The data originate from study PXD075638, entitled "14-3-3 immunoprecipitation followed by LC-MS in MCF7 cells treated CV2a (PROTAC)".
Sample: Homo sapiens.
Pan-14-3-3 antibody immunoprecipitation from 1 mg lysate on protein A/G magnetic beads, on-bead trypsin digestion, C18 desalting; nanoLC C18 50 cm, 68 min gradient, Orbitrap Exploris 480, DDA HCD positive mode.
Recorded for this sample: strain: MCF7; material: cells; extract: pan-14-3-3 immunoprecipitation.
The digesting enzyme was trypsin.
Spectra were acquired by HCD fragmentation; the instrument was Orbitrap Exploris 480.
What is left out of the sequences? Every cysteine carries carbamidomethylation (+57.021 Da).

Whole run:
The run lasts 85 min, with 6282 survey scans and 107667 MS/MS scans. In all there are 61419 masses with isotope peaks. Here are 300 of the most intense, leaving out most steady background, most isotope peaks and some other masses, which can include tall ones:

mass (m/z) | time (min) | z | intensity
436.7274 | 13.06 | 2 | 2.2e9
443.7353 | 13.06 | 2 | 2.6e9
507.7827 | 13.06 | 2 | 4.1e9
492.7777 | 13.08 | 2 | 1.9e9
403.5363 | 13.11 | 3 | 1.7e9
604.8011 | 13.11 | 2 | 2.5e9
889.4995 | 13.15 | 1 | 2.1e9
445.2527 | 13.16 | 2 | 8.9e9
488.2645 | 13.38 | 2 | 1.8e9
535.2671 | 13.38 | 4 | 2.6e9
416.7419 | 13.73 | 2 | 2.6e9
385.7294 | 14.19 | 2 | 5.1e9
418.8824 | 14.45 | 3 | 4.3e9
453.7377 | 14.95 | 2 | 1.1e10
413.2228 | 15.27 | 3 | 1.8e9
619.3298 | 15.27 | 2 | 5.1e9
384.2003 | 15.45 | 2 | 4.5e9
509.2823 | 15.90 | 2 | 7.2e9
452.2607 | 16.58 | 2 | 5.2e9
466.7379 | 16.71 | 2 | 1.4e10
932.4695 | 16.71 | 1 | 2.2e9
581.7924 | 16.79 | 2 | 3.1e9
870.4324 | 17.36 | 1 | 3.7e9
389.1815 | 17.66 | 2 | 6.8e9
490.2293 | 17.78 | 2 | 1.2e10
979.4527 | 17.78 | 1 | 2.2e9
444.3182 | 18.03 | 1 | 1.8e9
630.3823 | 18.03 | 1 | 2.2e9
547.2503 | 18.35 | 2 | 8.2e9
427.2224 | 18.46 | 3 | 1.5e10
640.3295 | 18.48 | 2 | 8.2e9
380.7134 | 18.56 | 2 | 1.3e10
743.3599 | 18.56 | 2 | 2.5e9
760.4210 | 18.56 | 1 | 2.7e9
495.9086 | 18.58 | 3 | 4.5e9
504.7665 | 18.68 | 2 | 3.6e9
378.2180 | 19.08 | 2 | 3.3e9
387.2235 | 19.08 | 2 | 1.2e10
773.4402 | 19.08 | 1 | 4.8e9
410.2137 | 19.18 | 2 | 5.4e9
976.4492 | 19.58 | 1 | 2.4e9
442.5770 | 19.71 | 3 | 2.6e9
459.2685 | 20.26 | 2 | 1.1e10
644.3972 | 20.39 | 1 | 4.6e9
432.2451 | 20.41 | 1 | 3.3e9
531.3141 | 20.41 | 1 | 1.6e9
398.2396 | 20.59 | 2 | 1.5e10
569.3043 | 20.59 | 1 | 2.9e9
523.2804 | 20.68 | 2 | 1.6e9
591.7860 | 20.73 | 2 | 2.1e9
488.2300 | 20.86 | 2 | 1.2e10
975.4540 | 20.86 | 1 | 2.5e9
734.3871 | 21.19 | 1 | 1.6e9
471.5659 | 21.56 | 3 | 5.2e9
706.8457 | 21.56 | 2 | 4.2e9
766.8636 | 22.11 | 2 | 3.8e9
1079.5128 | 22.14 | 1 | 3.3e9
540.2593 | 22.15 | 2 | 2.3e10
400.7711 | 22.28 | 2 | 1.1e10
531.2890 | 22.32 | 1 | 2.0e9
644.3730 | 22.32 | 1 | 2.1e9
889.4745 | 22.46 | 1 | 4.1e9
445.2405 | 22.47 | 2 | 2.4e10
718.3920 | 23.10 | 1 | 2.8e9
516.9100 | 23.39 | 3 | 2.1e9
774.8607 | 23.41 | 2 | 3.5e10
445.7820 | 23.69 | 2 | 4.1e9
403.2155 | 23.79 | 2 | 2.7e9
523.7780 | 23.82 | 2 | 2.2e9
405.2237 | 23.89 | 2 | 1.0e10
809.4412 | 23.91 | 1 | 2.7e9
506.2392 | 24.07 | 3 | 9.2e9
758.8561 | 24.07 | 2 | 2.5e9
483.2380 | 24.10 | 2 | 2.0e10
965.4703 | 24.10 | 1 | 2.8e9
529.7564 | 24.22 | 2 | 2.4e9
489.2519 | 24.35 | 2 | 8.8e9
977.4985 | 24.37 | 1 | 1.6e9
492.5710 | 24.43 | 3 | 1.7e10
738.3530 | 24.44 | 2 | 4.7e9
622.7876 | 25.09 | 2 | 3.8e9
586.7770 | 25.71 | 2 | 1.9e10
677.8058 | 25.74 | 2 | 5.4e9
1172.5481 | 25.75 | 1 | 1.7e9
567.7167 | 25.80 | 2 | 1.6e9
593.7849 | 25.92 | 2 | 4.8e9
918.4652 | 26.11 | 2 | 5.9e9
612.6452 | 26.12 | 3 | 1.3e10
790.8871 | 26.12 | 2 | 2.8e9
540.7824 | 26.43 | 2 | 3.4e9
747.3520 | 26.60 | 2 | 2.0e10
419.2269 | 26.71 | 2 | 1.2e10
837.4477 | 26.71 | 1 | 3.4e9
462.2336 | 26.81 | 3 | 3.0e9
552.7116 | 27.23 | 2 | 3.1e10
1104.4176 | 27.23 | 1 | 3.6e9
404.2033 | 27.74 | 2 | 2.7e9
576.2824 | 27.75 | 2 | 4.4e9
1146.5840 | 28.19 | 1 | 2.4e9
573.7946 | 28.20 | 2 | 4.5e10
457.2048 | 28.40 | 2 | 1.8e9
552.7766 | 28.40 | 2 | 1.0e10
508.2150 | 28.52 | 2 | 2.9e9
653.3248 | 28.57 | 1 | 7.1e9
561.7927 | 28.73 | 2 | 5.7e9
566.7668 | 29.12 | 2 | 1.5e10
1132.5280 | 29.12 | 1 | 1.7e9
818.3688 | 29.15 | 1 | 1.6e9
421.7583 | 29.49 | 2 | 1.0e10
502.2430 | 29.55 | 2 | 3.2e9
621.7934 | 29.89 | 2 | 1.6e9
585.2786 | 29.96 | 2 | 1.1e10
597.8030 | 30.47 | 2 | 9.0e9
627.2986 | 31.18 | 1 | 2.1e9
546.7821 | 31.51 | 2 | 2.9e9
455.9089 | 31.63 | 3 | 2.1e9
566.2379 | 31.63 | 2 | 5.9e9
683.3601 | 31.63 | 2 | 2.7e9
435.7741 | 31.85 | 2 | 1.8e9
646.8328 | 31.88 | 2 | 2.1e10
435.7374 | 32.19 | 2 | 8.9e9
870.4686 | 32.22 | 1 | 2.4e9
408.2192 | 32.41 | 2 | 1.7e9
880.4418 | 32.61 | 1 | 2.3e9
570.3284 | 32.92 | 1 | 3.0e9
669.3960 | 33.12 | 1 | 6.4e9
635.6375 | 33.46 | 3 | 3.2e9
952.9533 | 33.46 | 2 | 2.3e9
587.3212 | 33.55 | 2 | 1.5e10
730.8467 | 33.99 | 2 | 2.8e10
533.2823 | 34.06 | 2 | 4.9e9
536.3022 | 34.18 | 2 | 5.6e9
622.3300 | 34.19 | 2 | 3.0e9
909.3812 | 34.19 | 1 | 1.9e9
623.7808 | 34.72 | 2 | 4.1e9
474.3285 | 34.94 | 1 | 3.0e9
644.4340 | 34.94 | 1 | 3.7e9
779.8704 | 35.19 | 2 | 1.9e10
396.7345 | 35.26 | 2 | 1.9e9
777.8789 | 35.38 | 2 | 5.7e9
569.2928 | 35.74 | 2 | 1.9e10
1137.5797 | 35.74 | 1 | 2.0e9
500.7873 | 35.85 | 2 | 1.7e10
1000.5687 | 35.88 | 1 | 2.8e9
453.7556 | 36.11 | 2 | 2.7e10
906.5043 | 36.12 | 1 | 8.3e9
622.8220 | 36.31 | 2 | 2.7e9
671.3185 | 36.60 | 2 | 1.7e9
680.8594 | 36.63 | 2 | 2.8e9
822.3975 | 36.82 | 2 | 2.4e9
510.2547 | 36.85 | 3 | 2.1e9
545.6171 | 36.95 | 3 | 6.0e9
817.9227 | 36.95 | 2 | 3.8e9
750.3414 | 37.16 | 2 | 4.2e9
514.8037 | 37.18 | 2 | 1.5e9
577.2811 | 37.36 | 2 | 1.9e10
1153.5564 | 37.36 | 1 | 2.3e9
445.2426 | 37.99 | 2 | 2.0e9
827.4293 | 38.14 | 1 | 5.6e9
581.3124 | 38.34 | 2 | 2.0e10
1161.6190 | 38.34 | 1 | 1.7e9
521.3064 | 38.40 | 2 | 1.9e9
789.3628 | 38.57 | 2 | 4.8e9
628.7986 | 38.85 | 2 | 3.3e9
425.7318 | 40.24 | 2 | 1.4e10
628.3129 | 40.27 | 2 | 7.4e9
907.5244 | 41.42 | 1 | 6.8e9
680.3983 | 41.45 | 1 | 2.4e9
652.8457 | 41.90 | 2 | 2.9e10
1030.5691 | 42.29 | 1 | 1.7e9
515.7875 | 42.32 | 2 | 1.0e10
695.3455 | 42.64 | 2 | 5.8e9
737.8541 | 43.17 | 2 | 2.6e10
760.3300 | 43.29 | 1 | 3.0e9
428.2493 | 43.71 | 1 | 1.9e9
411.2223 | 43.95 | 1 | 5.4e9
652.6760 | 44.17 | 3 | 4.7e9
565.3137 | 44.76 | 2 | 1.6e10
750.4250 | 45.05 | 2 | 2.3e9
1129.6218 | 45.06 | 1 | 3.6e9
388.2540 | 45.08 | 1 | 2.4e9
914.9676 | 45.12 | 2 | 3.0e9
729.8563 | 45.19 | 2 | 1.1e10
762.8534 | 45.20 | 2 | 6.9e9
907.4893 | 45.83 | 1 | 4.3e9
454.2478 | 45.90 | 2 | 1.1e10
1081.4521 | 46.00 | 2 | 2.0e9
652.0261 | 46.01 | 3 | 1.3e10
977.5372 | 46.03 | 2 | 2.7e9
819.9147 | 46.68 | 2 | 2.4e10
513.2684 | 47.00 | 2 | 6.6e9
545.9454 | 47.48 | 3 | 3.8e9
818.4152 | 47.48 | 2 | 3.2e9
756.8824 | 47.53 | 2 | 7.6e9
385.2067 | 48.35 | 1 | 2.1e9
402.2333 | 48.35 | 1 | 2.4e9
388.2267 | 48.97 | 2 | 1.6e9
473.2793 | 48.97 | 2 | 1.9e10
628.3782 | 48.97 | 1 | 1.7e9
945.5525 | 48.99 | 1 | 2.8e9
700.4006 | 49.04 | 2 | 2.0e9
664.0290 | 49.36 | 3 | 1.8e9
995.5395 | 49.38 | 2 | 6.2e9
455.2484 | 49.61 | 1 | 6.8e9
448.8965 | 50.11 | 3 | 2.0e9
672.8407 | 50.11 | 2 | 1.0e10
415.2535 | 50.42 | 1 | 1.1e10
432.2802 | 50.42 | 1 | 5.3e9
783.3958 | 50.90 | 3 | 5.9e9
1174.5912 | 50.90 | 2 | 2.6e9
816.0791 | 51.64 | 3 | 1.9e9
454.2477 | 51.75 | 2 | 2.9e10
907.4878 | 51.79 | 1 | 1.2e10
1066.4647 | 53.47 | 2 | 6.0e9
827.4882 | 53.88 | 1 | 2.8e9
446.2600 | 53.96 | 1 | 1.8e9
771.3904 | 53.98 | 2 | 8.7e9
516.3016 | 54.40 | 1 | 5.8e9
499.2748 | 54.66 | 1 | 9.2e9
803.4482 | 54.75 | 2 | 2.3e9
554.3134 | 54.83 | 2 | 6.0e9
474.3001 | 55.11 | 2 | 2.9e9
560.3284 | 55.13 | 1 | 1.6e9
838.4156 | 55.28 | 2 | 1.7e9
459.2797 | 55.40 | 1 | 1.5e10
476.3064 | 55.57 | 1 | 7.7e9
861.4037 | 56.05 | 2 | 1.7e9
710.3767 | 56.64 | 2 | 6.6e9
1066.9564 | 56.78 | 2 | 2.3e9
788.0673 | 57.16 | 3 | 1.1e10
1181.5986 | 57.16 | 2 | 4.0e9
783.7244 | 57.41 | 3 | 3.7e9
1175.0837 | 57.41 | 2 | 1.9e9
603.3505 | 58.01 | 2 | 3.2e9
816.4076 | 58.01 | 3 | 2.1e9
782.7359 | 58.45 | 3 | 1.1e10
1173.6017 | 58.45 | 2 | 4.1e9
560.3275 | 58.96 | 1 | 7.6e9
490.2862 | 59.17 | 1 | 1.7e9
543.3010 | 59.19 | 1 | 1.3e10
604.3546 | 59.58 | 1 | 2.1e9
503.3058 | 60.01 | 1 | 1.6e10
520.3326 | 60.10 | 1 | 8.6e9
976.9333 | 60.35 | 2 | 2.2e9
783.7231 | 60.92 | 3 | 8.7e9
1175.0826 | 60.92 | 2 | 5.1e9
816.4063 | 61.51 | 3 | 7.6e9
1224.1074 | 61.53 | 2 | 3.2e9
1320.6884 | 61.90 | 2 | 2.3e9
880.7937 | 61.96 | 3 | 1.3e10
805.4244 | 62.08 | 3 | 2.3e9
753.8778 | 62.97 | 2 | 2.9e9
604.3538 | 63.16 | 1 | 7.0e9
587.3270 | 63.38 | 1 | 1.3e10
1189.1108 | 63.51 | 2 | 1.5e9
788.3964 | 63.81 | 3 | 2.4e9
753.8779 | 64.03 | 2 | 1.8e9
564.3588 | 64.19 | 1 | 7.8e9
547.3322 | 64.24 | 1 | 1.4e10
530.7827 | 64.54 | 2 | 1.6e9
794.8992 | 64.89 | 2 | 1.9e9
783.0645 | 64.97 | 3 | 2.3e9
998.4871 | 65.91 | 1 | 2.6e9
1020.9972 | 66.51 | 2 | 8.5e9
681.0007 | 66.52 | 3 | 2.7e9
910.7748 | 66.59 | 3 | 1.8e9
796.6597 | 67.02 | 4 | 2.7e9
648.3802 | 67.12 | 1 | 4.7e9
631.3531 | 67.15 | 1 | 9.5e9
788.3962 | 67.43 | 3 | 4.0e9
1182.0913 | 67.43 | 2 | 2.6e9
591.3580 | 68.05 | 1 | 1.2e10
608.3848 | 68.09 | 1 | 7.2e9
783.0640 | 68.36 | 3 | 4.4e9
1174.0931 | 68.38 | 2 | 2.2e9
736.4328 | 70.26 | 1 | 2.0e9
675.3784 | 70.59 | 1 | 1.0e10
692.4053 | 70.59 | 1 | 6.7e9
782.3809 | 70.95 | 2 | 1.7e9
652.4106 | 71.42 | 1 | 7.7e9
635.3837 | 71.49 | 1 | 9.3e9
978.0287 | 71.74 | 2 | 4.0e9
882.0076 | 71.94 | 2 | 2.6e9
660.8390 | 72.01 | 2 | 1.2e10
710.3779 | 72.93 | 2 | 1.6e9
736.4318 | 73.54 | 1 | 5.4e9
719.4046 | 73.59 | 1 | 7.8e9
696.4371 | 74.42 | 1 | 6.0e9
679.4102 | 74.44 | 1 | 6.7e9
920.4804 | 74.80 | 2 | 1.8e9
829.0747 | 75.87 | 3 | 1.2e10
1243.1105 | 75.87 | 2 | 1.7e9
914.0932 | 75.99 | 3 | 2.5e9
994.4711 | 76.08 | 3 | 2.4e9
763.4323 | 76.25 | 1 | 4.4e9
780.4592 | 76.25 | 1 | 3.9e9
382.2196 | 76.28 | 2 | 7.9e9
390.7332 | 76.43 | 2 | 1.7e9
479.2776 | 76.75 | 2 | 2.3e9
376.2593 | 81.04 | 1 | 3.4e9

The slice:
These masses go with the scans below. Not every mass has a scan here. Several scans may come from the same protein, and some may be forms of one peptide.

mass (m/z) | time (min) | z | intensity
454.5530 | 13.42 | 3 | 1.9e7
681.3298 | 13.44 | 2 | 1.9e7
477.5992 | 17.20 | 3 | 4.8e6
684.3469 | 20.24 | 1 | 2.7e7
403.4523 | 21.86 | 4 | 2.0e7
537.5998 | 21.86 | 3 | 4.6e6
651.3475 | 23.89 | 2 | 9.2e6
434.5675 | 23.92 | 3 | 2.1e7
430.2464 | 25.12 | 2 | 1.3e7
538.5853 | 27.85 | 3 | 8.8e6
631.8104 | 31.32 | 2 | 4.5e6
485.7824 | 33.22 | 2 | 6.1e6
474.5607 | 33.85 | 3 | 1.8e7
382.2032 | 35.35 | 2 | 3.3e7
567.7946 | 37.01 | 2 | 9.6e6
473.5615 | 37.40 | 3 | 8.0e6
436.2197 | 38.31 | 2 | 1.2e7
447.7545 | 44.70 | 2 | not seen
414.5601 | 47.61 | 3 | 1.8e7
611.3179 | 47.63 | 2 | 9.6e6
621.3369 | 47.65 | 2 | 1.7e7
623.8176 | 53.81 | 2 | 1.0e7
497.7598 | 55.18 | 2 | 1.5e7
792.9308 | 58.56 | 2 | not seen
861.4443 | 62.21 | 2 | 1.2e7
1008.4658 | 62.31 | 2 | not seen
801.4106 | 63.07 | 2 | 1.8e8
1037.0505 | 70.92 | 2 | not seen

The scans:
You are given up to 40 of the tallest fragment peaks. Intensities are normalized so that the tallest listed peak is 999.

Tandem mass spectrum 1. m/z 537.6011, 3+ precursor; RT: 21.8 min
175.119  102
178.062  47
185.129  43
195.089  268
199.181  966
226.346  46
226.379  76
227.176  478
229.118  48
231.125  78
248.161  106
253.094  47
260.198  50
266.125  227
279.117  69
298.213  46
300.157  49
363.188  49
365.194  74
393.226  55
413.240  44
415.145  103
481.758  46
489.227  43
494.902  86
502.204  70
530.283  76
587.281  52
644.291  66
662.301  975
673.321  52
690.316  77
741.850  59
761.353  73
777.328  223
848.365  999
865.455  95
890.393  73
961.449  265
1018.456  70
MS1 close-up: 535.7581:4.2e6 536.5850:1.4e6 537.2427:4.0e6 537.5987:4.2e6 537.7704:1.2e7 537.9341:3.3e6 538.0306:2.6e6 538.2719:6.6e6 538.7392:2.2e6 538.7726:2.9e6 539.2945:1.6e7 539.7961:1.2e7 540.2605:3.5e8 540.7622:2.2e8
Assignment: KHDLVQEACHFAR
Estimated confidence: high, 90%
Other contenders: none
From: Phosphatidylinositol 4-phosphate 3-kinase C2 domain-containing subunit beta (PIK3C2B, O00750)
Assignments: 175.119: y1, 393.226: y3, 530.283: y4, 690.316: y5, 761.353: y6, 890.393: y7, 1018.456: y8, 673.321: y11++, 741.850: y12++, 494.902: y12+++
Probably mixed in: ILADPSDDTK (2+), giving 227.176: b2, 248.161: y2, 298.213: b3, 363.188: y3, 413.240: b4, 662.301: y6, 777.328: y7, 848.365: y8, 961.449: y9

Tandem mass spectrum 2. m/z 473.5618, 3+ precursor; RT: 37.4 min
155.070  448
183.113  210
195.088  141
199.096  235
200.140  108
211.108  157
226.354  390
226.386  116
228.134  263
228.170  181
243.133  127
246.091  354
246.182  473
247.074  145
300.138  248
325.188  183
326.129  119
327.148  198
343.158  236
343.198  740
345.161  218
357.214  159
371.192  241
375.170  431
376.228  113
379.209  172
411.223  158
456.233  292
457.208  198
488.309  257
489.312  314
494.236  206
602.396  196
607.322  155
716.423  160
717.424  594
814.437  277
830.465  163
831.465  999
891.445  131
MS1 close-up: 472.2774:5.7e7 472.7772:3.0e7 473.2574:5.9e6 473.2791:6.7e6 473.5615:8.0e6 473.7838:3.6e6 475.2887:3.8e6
Assignment: TTGHMFHIDFGR
Estimated confidence: high, 90%
Other contenders: none
From: Phosphatidylinositol 4-phosphate 3-kinase C2 domain-containing subunit beta (PIK3C2B, O00750)
Assignments: 379.209: y3, 494.236: y4, 607.322: y5, 891.445: y7, 199.096: b4++

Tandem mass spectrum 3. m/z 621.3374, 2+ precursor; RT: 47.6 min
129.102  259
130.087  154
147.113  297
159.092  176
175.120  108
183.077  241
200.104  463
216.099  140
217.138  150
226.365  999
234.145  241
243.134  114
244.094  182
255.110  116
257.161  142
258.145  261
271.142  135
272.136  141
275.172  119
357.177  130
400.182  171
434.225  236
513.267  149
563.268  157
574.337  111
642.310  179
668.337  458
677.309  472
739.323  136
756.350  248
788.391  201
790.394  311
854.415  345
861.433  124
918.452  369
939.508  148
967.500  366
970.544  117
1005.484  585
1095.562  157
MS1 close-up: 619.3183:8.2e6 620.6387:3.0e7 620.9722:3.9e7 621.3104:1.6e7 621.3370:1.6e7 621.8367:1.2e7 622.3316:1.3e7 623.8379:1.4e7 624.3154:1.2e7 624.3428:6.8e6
Assignment: DRPLADWLQK
Estimated confidence: very high, 99%
Other contenders: none
From: Phosphatidylinositol 4-phosphate 3-kinase C2 domain-containing subunit beta (PIK3C2B, O00750)
Assignments: 147.113: y1, 275.172: y2, 574.337: y4, 970.544: y8, 272.136: b2, 668.337: b6, 854.415: b7, 967.500: b8, 1095.562: b9, 129.102: y1-H2O, 130.087: y1-NH3, 257.161: y2-H2O, 258.145: y2-NH3, 255.110: b2-NH3, 939.508: a8, 159.092: immonium W
Probably mixed in: AQAELENVSGALNEAESK (3+), giving 200.104: b2, 234.145: y2, 271.142: b3, 400.182: b4, 434.225: y4, 513.267: b5, 563.268: y5, 642.310: b6, 677.309: y6, 756.350: b7, 790.394: y7, 861.433: y8, 918.452: y9, 1005.484: y10

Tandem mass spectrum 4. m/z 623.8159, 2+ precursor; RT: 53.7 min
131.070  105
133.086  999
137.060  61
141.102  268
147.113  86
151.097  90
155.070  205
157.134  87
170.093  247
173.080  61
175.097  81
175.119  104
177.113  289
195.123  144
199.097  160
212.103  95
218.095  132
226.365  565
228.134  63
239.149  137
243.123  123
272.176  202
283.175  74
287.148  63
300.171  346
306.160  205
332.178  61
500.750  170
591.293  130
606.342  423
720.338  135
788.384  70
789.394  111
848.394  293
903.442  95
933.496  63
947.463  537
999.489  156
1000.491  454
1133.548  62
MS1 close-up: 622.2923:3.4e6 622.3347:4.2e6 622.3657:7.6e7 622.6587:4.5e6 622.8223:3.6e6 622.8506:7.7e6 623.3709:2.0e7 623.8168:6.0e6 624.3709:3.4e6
Assignment: IWVQEGLDMR
Estimated confidence: very high, 99%
Other contenders: none
From: Phosphatidylinositol 4-phosphate 3-kinase C2 domain-containing subunit beta (PIK3C2B, O00750)
Assignments: 175.119: y1, 306.160: y2, 591.293: y5, 720.338: y6, 848.394: y7, 947.463: y8, 1133.548: y9, 300.171: b2, 287.148: y5-H2O++, 272.176: a2

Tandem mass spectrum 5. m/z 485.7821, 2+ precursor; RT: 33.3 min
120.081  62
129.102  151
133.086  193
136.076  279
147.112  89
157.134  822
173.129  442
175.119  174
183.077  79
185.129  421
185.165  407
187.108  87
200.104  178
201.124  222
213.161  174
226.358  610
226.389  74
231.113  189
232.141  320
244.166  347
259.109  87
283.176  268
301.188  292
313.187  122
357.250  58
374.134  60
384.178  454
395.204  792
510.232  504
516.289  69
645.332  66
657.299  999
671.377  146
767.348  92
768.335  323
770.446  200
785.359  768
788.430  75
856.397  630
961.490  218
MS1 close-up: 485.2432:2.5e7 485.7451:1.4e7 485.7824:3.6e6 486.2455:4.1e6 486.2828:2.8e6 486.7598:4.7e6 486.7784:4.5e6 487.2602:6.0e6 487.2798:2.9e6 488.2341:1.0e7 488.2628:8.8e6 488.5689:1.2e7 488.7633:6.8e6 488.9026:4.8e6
Assignment: SLVEQLPGK
Estimated confidence: moderate, 70%
Other contenders: none
From: Phosphatidylinositol 4-phosphate 3-kinase C2 domain-containing subunit beta (PIK3C2B, O00750), if the peptide is right
Assignments: 147.112: y1, 301.188: y3, 671.377: y6, 770.446: y7, 201.124: b2, 129.102: y1-H2O, 187.108: y2-NH3, 283.176: y3-H2O, 173.129: a2

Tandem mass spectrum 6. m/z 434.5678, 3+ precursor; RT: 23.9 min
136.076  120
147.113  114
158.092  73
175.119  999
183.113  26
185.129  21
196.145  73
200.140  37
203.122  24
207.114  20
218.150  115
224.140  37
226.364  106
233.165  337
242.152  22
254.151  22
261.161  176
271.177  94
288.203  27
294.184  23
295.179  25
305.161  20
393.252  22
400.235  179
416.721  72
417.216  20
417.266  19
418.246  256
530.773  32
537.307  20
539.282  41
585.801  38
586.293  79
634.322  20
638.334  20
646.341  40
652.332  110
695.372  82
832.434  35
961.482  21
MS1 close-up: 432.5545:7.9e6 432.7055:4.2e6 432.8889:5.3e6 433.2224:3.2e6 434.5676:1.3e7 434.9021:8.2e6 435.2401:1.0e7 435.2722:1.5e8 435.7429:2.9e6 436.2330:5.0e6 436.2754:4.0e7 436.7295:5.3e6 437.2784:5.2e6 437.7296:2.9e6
Assignment: IQVEHGVTGSFK
Estimated confidence: very high, 99%
Other contenders: none
From: Phosphatidylinositol 4-phosphate 3-kinase C2 domain-containing subunit beta (PIK3C2B, O00750)
Assignments: 147.113: y1, 294.184: y2, 539.282: y5, 695.372: y7, 832.434: y8, 416.721: y8++, 961.482: y9, 530.773: y10++, 242.152: b2, 585.801: y11-H2O++, 586.293: y11-NH3++, 224.140: b2-H2O, 646.341: b6-H2O

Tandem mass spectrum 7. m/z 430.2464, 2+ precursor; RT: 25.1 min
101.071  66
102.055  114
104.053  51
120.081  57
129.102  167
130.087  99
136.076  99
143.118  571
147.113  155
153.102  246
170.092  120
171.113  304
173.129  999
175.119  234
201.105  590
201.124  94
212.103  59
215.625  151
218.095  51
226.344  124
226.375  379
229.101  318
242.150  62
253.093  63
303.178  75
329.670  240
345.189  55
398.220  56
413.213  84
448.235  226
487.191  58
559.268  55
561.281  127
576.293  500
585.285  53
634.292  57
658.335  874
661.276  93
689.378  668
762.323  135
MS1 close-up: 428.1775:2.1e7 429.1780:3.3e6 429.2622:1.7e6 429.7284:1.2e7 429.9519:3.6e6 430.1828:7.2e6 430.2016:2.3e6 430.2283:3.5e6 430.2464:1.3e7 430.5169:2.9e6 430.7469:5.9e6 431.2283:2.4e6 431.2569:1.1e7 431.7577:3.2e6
Assignment: AVIQCLR
Estimated confidence: high, 95%
Other contenders: none
From: A-kinase anchor protein 9 (AKAP9, Q99996)
Assignments: 175.119: y1, 448.235: y3, 576.293: y4, 689.378: y5, 345.189: y5++, 171.113: b2, 559.268: y4-NH3, 153.102: b2-H2O, 143.118: a2, 101.071: immonium Q

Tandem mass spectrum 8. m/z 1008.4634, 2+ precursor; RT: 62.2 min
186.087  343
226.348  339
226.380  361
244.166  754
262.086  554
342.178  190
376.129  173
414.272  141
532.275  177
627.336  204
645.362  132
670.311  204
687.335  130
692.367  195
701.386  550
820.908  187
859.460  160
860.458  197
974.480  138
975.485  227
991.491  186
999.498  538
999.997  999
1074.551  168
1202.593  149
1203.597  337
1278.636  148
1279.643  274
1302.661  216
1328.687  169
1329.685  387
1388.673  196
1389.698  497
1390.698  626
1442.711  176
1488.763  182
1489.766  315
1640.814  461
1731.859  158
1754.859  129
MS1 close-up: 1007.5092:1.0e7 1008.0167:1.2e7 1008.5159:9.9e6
Assignment: TCNPTYN[+0.9840]EMLVYDGIPK
Estimated confidence: moderate, 75%
Other contenders: none
From: Phosphatidylinositol 4-phosphate 3-kinase C2 domain-containing subunit beta (PIK3C2B, O00750), if the peptide is right
Assignments: 244.166: y2, 414.272: y4, 692.367: y6, 1279.643: y11, 1442.711: y12, 1640.814: y14, 820.908: y14++, 1754.859: y15, 262.086: b2, 376.129: b3

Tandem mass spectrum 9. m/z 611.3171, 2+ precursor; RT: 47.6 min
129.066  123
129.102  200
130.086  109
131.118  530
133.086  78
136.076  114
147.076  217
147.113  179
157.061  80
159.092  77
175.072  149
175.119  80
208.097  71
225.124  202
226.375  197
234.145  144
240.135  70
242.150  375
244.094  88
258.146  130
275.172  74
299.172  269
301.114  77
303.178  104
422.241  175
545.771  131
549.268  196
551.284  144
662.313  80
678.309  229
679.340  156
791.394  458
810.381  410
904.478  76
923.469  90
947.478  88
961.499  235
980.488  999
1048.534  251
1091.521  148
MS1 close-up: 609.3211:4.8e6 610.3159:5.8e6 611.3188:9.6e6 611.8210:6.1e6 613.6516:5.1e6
Assignment: LQGIMQEFQK
Estimated confidence: very high, 99%
Other contenders: none
From: A-kinase anchor protein 9 (AKAP9, Q99996)
Assignments: 147.113: y1, 275.172: y2, 422.241: y3, 551.284: y4, 679.340: y5, 810.381: y6, 923.469: y7, 980.488: y8, 242.150: b2, 299.172: b3, 947.478: b8, 129.102: y1-H2O, 130.086: y1-NH3, 258.146: y2-NH3, 662.313: y5-NH3, 1091.521: y9-NH3, 545.771: y9-H2O++, 225.124: b2-NH3
Probably mixed in: SSSGLLEWESK (2+), giving 175.072: b2, 234.145: y2, 549.268: y4, 678.309: y5, 791.394: y6, 904.478: y7, 961.499: y8, 1048.534: y9

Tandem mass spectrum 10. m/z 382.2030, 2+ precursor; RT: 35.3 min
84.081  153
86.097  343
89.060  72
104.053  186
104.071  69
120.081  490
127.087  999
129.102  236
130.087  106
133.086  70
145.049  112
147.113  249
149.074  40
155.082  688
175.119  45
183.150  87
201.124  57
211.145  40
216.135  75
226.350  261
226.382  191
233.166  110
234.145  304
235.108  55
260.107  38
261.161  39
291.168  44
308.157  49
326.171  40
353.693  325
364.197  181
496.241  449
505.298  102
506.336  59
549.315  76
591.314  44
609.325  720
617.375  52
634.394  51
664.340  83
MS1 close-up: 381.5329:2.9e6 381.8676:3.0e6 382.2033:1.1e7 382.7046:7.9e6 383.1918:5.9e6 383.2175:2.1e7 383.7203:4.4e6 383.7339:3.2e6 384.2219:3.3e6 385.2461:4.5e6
Assignment: GPLDFSK
Estimated confidence: very high, 99%
Other contenders: none
From: Phosphatidylinositol 4-phosphate 3-kinase C2 domain-containing subunit beta (PIK3C2B, O00750)
Assignments: 147.113: y1, 234.145: y2, 496.241: y4, 609.325: y5, 353.693: y6++, 155.082: b2, 129.102: y1-H2O, 130.087: y1-NH3, 216.135: y2-H2O, 591.314: y5-H2O, 127.087: a2, 183.150: int PL-CO, 211.145: int PL, 235.108: int FS, 326.171: int PLD, 84.081: immonium K-NH3, 86.097: immonium L/I, 120.081: immonium F

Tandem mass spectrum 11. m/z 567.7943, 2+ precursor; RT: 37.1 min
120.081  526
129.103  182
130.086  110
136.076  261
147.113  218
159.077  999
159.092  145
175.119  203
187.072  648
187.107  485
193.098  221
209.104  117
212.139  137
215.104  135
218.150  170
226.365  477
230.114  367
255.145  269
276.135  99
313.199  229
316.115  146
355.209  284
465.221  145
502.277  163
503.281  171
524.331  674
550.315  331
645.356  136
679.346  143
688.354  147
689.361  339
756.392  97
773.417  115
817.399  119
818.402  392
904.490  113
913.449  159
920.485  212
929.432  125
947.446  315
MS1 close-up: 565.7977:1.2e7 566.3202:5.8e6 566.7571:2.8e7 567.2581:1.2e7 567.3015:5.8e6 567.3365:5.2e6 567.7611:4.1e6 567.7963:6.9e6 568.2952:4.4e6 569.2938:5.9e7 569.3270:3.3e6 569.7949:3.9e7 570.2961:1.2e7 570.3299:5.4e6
Assignment: DVFQQEIQK
Estimated confidence: very high, 99%
Other contenders: none
From: A-kinase anchor protein 9 (AKAP9, Q99996)
Assignments: 147.113: y1, 645.356: y5, 773.417: y6, 920.485: y7, 215.104: b2, 129.103: y1-H2O, 130.086: y1-NH3, 756.392: y6-NH3, 187.107: a2, 120.081: immonium F

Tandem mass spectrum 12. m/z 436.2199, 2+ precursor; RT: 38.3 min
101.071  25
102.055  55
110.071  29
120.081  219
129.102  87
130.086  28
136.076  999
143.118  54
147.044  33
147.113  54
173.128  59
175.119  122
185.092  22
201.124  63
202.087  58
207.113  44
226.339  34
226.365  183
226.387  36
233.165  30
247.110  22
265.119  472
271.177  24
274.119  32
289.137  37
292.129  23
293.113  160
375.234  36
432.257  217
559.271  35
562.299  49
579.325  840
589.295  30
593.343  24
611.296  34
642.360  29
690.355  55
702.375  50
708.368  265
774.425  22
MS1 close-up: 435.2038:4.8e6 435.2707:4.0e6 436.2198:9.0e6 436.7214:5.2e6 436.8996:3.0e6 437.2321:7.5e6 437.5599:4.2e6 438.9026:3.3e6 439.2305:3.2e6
Assignment: YEFGSLR
Estimated confidence: very high, 99%
Other contenders: none
From: Phosphatidylinositol 4-phosphate 3-kinase C2 domain-containing subunit beta (PIK3C2B, O00750)
Assignments: 175.119: y1, 375.234: y3, 432.257: y4, 579.325: y5, 708.368: y6, 293.113: b2, 271.177: y2-NH3, 562.299: y5-NH3, 690.355: y6-H2O, 265.119: a2, 173.128: int SL-CO, 201.124: int SL, 274.119: int FGS-H2O, 292.129: int FGS, 102.055: immonium E, 120.081: immonium F, 136.076: immonium Y

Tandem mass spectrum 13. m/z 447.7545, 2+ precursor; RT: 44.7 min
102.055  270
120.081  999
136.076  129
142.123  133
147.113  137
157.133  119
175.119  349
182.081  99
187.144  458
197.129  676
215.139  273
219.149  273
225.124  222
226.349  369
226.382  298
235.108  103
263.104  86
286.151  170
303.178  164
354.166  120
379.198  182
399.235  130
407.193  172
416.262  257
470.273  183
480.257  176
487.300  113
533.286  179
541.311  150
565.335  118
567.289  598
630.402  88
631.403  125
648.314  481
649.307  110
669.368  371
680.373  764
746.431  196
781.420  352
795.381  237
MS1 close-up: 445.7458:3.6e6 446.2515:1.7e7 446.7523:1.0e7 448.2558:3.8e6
Assignment: LTLSFASR
Estimated confidence: very high, 99%
Other contenders: none
From: Phosphatidylinositol 4-phosphate 3-kinase C2 domain-containing subunit beta (PIK3C2B, O00750)
Assignments: 175.119: y1, 480.257: y4, 567.289: y5, 680.373: y6, 781.420: y7, 215.139: b2, 197.129: b2-H2O, 187.144: a2, 235.108: int SF, 120.081: immonium F

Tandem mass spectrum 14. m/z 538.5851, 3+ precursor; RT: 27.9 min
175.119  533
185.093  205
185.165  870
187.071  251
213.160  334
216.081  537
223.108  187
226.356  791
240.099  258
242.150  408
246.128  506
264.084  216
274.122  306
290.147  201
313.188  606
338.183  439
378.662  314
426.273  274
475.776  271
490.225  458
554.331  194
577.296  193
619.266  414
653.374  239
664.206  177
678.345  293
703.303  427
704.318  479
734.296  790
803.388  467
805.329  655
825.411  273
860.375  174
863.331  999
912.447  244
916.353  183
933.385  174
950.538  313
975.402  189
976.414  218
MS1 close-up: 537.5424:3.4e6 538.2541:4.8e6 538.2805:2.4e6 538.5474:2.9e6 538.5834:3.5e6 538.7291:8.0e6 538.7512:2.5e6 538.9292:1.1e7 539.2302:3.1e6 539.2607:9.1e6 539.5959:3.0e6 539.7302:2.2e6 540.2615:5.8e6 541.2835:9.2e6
Assignment: CMGEADPSIQLHGAK
Estimated confidence: low, 60%
Other contenders: none
From: HEAT repeat-containing protein 6 (HEATR6, Q6AI08), if the peptide is right
Assignments: 653.374: y6, 950.538: y9, 475.776: y9++, 664.206: b6, 264.084: a2
Probably mixed in: IQALQQQADEAEDR (3+), giving 175.119: y1, 242.150: b2, 290.147: y2, 313.188: b3, 426.273: b4, 490.225: y4, 554.331: b5, 619.266: y5, 734.296: y6, 805.329: y7, 933.385: y8

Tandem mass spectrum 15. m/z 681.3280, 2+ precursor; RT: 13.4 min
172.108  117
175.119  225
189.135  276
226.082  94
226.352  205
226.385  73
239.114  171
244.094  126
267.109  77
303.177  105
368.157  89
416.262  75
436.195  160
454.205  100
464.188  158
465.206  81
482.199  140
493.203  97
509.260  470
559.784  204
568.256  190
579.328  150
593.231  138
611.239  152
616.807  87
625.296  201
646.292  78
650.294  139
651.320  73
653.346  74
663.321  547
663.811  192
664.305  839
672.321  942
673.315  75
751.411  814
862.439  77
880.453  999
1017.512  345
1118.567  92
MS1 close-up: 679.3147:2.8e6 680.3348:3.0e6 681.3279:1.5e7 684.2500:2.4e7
Assignment: ENTHEATYIQR
Estimated confidence: very high, 99%
Other contenders: none
From: Phosphatidylinositol 4-phosphate 3-kinase C2 domain-containing subunit beta (PIK3C2B, O00750)
Assignments: 175.119: y1, 303.177: y2, 416.262: y3, 579.328: y4, 751.411: y6, 880.453: y7, 1017.512: y8, 509.260: y8++, 1118.567: y9, 559.784: y9++, 616.807: y10++, 244.094: b2, 482.199: b4, 611.239: b5, 862.439: y7-H2O, 226.082: b2-H2O, 464.188: b4-H2O, 593.231: b5-H2O, 454.205: a4, 672.321: parent-H2O++, 239.114: int TH, 267.109: int HE, 368.157: int THE

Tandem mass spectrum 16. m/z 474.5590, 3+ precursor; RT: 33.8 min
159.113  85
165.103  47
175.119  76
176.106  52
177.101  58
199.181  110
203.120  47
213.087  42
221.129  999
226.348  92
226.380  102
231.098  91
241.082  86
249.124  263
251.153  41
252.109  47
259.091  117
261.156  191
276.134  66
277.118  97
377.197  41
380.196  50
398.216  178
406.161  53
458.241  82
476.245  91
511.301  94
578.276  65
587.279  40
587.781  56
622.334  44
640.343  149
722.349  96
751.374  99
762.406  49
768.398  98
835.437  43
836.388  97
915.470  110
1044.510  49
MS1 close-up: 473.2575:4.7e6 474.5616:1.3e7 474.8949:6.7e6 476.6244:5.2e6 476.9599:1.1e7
Assignment: TFEEFQELHNK
Estimated confidence: high, 90%
Other contenders: none
From: Phosphatidylinositol 4-phosphate 3-kinase C2 domain-containing subunit beta (PIK3C2B, O00750)
Assignments: 261.156: y2, 398.216: y3, 511.301: y4, 640.343: y5, 768.398: y6, 915.470: y7, 458.241: y7++, 1044.510: y8, 587.279: y9++, 249.124: b2, 622.334: y5-H2O, 751.374: y6-NH3, 578.276: y9-H2O++, 221.129: a2, 231.098: int EE-CO, 241.082: int EE-H2O, 251.153: int LH, 252.109: int HN, 259.091: int EE, 276.134: int FQ, 277.118: int FE, 380.196: int ELH, 406.161: int FEE, 587.781: y9++ M+1

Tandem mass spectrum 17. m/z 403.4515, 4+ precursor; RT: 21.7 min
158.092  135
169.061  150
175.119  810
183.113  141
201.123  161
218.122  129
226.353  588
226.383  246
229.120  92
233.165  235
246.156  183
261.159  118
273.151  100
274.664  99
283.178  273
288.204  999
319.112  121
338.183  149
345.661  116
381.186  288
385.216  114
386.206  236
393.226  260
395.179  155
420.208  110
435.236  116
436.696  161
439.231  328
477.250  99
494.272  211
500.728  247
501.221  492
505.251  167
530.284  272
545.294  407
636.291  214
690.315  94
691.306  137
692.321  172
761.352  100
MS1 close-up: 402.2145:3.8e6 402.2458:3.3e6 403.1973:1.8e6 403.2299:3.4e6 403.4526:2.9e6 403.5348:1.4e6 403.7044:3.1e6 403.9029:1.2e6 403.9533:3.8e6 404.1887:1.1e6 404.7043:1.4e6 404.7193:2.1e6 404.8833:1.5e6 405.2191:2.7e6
Same neutral mass as scan 1, in a different charge state and at about the same time. Recurring here: that scan's y1, y3, y4, y5 and y6.
Assignment: KHDLVQEACHFAR
Estimated confidence: very high, 99%
Other contenders: none
From: Phosphatidylinositol 4-phosphate 3-kinase C2 domain-containing subunit beta (PIK3C2B, O00750)
Assignments: 175.119: y1, 246.156: y2, 393.226: y3, 530.284: y4, 690.315: y5, 345.661: y5++, 761.352: y6, 381.186: b3, 494.272: b4, 158.092: y1-NH3, 436.696: y7-H2O++, 500.728: y8-H2O++, 501.221: y8-NH3++, 477.250: b4-NH3

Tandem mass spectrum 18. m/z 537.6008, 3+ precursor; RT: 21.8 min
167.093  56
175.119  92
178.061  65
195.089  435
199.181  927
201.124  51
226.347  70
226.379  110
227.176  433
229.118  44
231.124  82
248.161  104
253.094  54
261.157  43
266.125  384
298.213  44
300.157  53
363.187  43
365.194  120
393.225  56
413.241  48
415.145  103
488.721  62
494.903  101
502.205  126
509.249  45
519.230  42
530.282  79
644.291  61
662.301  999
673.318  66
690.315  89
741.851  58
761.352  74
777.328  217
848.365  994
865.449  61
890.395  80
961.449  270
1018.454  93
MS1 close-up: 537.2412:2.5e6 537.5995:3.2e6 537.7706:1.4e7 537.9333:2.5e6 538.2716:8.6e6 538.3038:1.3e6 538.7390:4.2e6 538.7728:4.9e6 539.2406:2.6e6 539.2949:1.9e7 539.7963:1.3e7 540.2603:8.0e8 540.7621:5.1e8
Same precursor as scan 1 and at about the same time. Recurring here: that scan's y4, y5, y6, y7, y8, y11++, y12++ and y12+++.
Assignment: KHDLVQEACHFAR
Estimated confidence: high, 90%
Other contenders: none
From: Phosphatidylinositol 4-phosphate 3-kinase C2 domain-containing subunit beta (PIK3C2B, O00750)
Assignments: 175.119: y1, 393.225: y3, 530.282: y4, 690.315: y5, 761.352: y6, 890.395: y7, 1018.454: y8, 673.318: y11++, 741.851: y12++, 494.903: y12+++
Probably mixed in: ILADPSDDTK (2+), giving 227.176: b2, 248.161: y2, 298.213: b3, 363.187: y3, 413.241: b4, 662.301: y6, 777.328: y7, 848.365: y8, 961.449: y9

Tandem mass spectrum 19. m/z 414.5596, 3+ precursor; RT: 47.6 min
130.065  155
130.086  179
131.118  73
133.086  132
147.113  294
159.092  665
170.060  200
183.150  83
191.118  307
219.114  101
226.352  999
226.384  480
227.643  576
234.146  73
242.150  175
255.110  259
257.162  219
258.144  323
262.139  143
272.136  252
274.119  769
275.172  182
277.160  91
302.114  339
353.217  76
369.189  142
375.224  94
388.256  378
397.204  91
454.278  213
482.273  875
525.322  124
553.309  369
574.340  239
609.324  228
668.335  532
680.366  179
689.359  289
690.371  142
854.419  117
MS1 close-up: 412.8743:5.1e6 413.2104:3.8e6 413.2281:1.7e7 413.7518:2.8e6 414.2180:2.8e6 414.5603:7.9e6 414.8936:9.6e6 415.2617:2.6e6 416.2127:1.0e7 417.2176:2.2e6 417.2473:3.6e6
The same neutral mass as scan 3, at another charge and at about the same time. The peaks in common include scan 3's b2, b6, b7, y1, y2 and y4.
Assignment: DRPLADWLQK
Estimated confidence: very high, 99%
Other contenders: none
From: Phosphatidylinositol 4-phosphate 3-kinase C2 domain-containing subunit beta (PIK3C2B, O00750)
Assignments: 147.113: y1, 275.172: y2, 388.256: y3, 574.340: y4, 689.359: y5, 272.136: b2, 369.189: b3, 482.273: b4, 553.309: b5, 277.160: b5++, 668.335: b6, 854.419: b7, 130.086: y1-NH3, 257.162: y2-H2O, 258.144: y2-NH3, 255.110: b2-NH3, 454.278: a4, 242.150: int LQ, 274.119: int DW-CO, 302.114: int DW, 159.092: immonium W

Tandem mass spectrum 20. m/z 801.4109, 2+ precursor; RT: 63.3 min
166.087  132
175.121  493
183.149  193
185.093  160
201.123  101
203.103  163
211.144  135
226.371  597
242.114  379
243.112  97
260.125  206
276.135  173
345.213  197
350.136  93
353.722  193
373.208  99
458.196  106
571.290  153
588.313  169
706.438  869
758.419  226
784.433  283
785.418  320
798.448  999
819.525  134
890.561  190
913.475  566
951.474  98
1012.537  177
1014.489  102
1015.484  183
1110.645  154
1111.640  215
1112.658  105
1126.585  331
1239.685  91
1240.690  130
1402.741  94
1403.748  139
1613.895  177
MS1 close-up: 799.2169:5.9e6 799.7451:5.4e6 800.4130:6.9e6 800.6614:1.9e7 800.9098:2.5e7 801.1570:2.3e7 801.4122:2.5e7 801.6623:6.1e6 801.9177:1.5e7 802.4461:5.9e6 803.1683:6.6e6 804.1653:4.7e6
Assignment: LSFQNVDPLGENIR
Estimated confidence: high, 90%
Other contenders: none
From: Phosphatidylinositol 4-phosphate 3-kinase C2 domain-containing subunit beta (PIK3C2B, O00750)
Assignments: 175.121: y1, 588.313: y5, 798.448: y7, 913.475: y8, 1012.537: y9, 1126.585: y10, 201.123: b2, 571.290: y5-NH3
Probably mixed in: TTGIVM[+15.9949]DSGDGVTHTVPIYEGYALPHAILR (4+), giving 203.103: b2, 260.125: b3, 373.208: b4, 706.438: y6, 819.525: y7, 890.561: y8, 1110.645: y10, 1239.685: y11, 1402.741: y12

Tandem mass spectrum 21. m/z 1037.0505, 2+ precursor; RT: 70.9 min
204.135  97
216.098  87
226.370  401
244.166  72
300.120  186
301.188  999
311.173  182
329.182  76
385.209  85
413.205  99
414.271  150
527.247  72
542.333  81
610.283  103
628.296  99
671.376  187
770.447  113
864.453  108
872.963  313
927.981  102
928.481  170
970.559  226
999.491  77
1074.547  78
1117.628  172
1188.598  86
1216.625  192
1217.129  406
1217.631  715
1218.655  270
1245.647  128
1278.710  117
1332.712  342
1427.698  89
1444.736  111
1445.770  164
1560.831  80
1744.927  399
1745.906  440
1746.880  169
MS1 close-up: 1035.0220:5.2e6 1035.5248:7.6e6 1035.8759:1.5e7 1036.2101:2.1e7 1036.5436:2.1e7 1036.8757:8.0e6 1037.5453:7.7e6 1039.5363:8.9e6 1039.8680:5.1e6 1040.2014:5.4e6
Assignment: ISQPSDINTFSLVEQLPGK
Estimated confidence: very high, 99%
Other contenders: none
From: Phosphatidylinositol 4-phosphate 3-kinase C2 domain-containing subunit beta (PIK3C2B, O00750)
Assignments: 204.135: y2, 301.188: y3, 414.271: y4, 542.333: y5, 671.376: y6, 770.447: y7, 970.559: y9, 1117.628: y10, 1332.712: y12, 1560.831: y14, 1744.927: y16, 872.963: y16++, 329.182: b3, 628.296: b6, 864.453: y16-NH3++, 927.981: y17-H2O++, 928.481: y17-NH3++, 311.173: b3-H2O, 610.283: b6-H2O, 216.098: int SQ, 300.120: int PSD, 413.205: int PSDI, 527.247: int PSDIN

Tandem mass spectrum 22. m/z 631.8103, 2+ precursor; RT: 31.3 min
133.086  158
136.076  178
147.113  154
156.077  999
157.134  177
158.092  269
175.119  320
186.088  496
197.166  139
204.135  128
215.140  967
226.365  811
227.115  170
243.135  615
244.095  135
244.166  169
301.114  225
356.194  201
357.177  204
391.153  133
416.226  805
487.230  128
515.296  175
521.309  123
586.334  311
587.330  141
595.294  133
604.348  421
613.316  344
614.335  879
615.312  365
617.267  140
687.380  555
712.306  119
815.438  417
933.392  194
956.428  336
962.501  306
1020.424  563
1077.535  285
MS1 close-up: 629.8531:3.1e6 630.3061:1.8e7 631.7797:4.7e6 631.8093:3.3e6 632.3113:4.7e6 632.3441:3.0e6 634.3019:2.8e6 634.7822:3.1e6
Assignment: NADFQTAVPGSR
Estimated confidence: very high, 99%
Other contenders: none
From: Phosphatidylinositol 4-phosphate 3-kinase C2 domain-containing subunit beta (PIK3C2B, O00750)
Assignments: 175.119: y1, 416.226: y4, 515.296: y5, 586.334: y6, 687.380: y7, 815.438: y8, 962.501: y9, 1077.535: y10, 186.088: b2, 301.114: b3, 158.092: a2

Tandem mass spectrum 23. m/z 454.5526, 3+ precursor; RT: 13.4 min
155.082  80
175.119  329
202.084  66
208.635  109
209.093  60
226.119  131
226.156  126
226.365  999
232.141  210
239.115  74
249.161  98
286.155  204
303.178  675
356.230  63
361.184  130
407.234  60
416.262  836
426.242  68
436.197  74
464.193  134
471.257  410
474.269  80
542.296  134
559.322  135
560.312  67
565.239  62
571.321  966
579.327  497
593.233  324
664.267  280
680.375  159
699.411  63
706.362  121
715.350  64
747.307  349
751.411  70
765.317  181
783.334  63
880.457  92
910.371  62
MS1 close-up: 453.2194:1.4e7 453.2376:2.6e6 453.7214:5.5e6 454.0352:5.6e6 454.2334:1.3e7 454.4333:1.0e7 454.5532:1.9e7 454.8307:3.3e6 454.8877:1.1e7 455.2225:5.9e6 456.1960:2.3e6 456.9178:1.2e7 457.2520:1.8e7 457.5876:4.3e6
Same neutral mass as scan 15, at another charge and at about the same time. Recurring here: that scan's y1, y2, y3, y4, y6 and y7.
Assignment: ENTHEATYIQR
Estimated confidence: very high, 99%
Other contenders: none
From: Phosphatidylinositol 4-phosphate 3-kinase C2 domain-containing subunit beta (PIK3C2B, O00750)
Assignments: 175.119: y1, 303.178: y2, 416.262: y3, 208.635: y3++, 579.327: y4, 680.375: y5, 751.411: y6, 880.457: y7, 783.334: b7, 464.193: b4-H2O, 593.233: b5-H2O, 664.267: b6-H2O, 765.317: b7-H2O, 239.115: int TH

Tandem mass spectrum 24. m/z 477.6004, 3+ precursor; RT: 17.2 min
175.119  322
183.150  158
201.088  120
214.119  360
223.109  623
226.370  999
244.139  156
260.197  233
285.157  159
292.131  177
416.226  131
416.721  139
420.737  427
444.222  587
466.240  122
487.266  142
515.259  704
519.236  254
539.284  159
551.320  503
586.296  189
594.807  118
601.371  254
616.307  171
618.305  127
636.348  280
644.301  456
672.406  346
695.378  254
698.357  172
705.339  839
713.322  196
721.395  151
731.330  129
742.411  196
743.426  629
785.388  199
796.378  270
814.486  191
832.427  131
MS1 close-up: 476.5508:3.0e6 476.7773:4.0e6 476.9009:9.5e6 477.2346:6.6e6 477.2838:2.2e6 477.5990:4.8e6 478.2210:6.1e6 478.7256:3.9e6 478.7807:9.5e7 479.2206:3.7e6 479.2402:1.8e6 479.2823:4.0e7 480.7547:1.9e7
Assignment: KIQVEHGVTGSFK as its M+1 isotope
Estimated confidence: moderate, 65%
Other contenders: none
From: Phosphatidylinositol 4-phosphate 3-kinase C2 domain-containing subunit beta (PIK3C2B, O00750), if the peptide is right
Assignments: 539.284: y5, 695.378: y7, 832.427: y8, 416.721: y8++, 594.807: y11++, 586.296: y11-NH3++

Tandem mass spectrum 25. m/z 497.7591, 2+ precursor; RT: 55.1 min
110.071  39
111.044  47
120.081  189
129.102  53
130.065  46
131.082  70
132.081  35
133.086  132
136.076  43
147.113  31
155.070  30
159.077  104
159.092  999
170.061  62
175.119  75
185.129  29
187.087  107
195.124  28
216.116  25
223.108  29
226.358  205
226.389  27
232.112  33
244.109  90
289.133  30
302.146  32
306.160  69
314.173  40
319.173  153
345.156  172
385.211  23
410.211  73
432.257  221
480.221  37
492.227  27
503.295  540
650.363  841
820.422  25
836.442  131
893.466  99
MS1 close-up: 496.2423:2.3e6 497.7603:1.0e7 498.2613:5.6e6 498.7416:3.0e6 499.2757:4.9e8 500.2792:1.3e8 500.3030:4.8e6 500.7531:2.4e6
Assignment: TGWFALGSR
Estimated confidence: very high, 99%
Other contenders: none
From: Phosphatidylinositol 4-phosphate 3-kinase C2 domain-containing subunit beta (PIK3C2B, O00750)
Assignments: 175.119: y1, 319.173: y3, 432.257: y4, 503.295: y5, 650.363: y6, 836.442: y7, 893.466: y8, 159.077: b2, 345.156: b3, 492.227: b4, 302.146: y3-NH3, 410.211: y7-NH3++, 131.082: a2, 185.129: int AL, 244.109: int GW, 120.081: immonium F, 159.092: immonium W

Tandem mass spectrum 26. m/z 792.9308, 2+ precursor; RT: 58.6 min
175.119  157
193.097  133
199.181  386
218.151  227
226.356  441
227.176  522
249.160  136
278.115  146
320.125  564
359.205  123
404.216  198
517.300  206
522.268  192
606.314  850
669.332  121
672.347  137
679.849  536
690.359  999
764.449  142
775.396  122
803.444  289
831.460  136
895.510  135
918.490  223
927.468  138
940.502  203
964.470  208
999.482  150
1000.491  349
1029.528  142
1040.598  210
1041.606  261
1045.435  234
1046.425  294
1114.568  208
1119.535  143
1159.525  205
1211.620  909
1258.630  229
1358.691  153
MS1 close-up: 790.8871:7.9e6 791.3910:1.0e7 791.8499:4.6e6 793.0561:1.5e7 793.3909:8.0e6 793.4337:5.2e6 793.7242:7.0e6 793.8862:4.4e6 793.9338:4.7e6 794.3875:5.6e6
Assignment: LLFPSSHLPSFPSR
Estimated confidence: very high, 99%
Other contenders: none
From: Phosphatidylinositol 4-phosphate 3-kinase C2 domain-containing subunit beta (PIK3C2B, O00750)
Assignments: 175.119: y1, 359.205: y3, 690.359: y6, 803.444: y7, 940.502: y8, 1114.568: y10, 1211.620: y11, 606.314: y11++, 1358.691: y12, 679.849: y12++, 227.176: b2, 895.510: b8, 672.347: y6-H2O, 199.181: a2, 522.268: int PSSHL

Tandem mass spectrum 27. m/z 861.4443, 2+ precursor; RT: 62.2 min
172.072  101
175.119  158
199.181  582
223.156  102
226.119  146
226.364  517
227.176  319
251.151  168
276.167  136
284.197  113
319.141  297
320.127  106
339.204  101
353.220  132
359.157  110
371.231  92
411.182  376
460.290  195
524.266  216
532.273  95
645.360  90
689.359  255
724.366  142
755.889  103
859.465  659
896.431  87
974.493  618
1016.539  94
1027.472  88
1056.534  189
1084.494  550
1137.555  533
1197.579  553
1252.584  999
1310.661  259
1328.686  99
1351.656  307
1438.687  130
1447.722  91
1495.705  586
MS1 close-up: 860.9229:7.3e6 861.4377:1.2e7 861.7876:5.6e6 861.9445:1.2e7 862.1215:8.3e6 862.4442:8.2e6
Assignment: LLGSVDYDGINDAITR
Estimated confidence: high, 90%
Other contenders: none
From: Phosphatidylinositol 4-phosphate 3-kinase C2 domain-containing subunit beta (PIK3C2B, O00750)
Assignments: 175.119: y1, 276.167: y2, 460.290: y4, 689.359: y6, 859.465: y8, 974.493: y9, 1137.555: y10, 1252.584: y11, 1351.656: y12, 1438.687: y13, 1495.705: y14, 227.176: b2, 284.197: b3, 371.231: b4, 353.220: b4-H2O, 199.181: a2, 359.157: int GSVD
Probably mixed in: LCHLLGMNVMEFTR (2+), giving 411.182: b3, 524.266: b4, 896.431: y7, 1027.472: y8, 1084.494: y9, 1197.579: y10, 1310.661: y11, 1447.722: y12

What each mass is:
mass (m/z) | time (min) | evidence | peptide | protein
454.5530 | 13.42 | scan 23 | ENTHEATYIQR | PIK3C2B
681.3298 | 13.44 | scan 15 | ENTHEATYIQR | PIK3C2B
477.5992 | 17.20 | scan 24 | KIQVEHGVTGSFK as its M+1 isotope (uncertain) | PIK3C2B, if the peptide is right
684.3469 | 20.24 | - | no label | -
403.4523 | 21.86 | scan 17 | KHDLVQEACHFAR | PIK3C2B
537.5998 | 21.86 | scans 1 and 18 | KHDLVQEACHFAR | PIK3C2B
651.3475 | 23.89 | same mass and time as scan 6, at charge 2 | IQVEHGVTGSFK | PIK3C2B
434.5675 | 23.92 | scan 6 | IQVEHGVTGSFK | PIK3C2B
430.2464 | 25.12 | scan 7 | AVIQCLR | AKAP9
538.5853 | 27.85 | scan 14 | CMGEADPSIQLHGAK (uncertain) | HEATR6, if the peptide is right
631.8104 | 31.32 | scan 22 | NADFQTAVPGSR | PIK3C2B
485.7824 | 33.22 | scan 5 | SLVEQLPGK (uncertain) | PIK3C2B, if the peptide is right
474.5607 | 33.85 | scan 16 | TFEEFQELHNK | PIK3C2B
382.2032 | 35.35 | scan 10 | GPLDFSK | PIK3C2B
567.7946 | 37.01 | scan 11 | DVFQQEIQK | AKAP9
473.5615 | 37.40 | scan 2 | TTGHMFHIDFGR | PIK3C2B
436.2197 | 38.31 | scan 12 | YEFGSLR | PIK3C2B
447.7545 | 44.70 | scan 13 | LTLSFASR | PIK3C2B
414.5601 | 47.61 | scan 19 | DRPLADWLQK | PIK3C2B
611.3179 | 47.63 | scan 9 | LQGIMQEFQK | AKAP9
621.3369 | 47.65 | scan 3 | DRPLADWLQK | PIK3C2B
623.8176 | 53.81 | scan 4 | IWVQEGLDMR | PIK3C2B
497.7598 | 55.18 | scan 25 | TGWFALGSR | PIK3C2B
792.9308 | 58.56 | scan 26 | LLFPSSHLPSFPSR | PIK3C2B
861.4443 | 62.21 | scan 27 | LLGSVDYDGINDAITR | PIK3C2B
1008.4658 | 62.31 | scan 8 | TCNPTYN[+0.9840]EMLVYDGIPK (uncertain) | PIK3C2B, if the peptide is right
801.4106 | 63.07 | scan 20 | LSFQNVDPLGENIR | PIK3C2B
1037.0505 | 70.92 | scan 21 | ISQPSDINTFSLVEQLPGK | PIK3C2B

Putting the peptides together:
- Scans 1, 2, 3, 4, 6, 10, 12, 13, 15, 16, 17, 18, 19, 20, 21, 22, 23, 25, 26 and 27: 16 peptides of Phosphatidylinositol 4-phosphate 3-kinase C2 domain-containing subunit beta (PIK3C2B, O00750). These scans cover residues 183-201, 222-237, 261-267, 605-629, 806-812, 1066-1079, 1104-1113, 1141-1162, 1205-1216, 1350-1357, 1394-1415, 1418-1431 and 1621-1629 of its 1634 residues. Scans 5, 8 and 24 may belong here too.
- Scans 7, 9 and 11: 3 peptides of A-kinase anchor protein 9 (AKAP9, Q99996). These scans cover residues 2081-2089, 2873-2879 and 3436-3445 of its 3907 residues.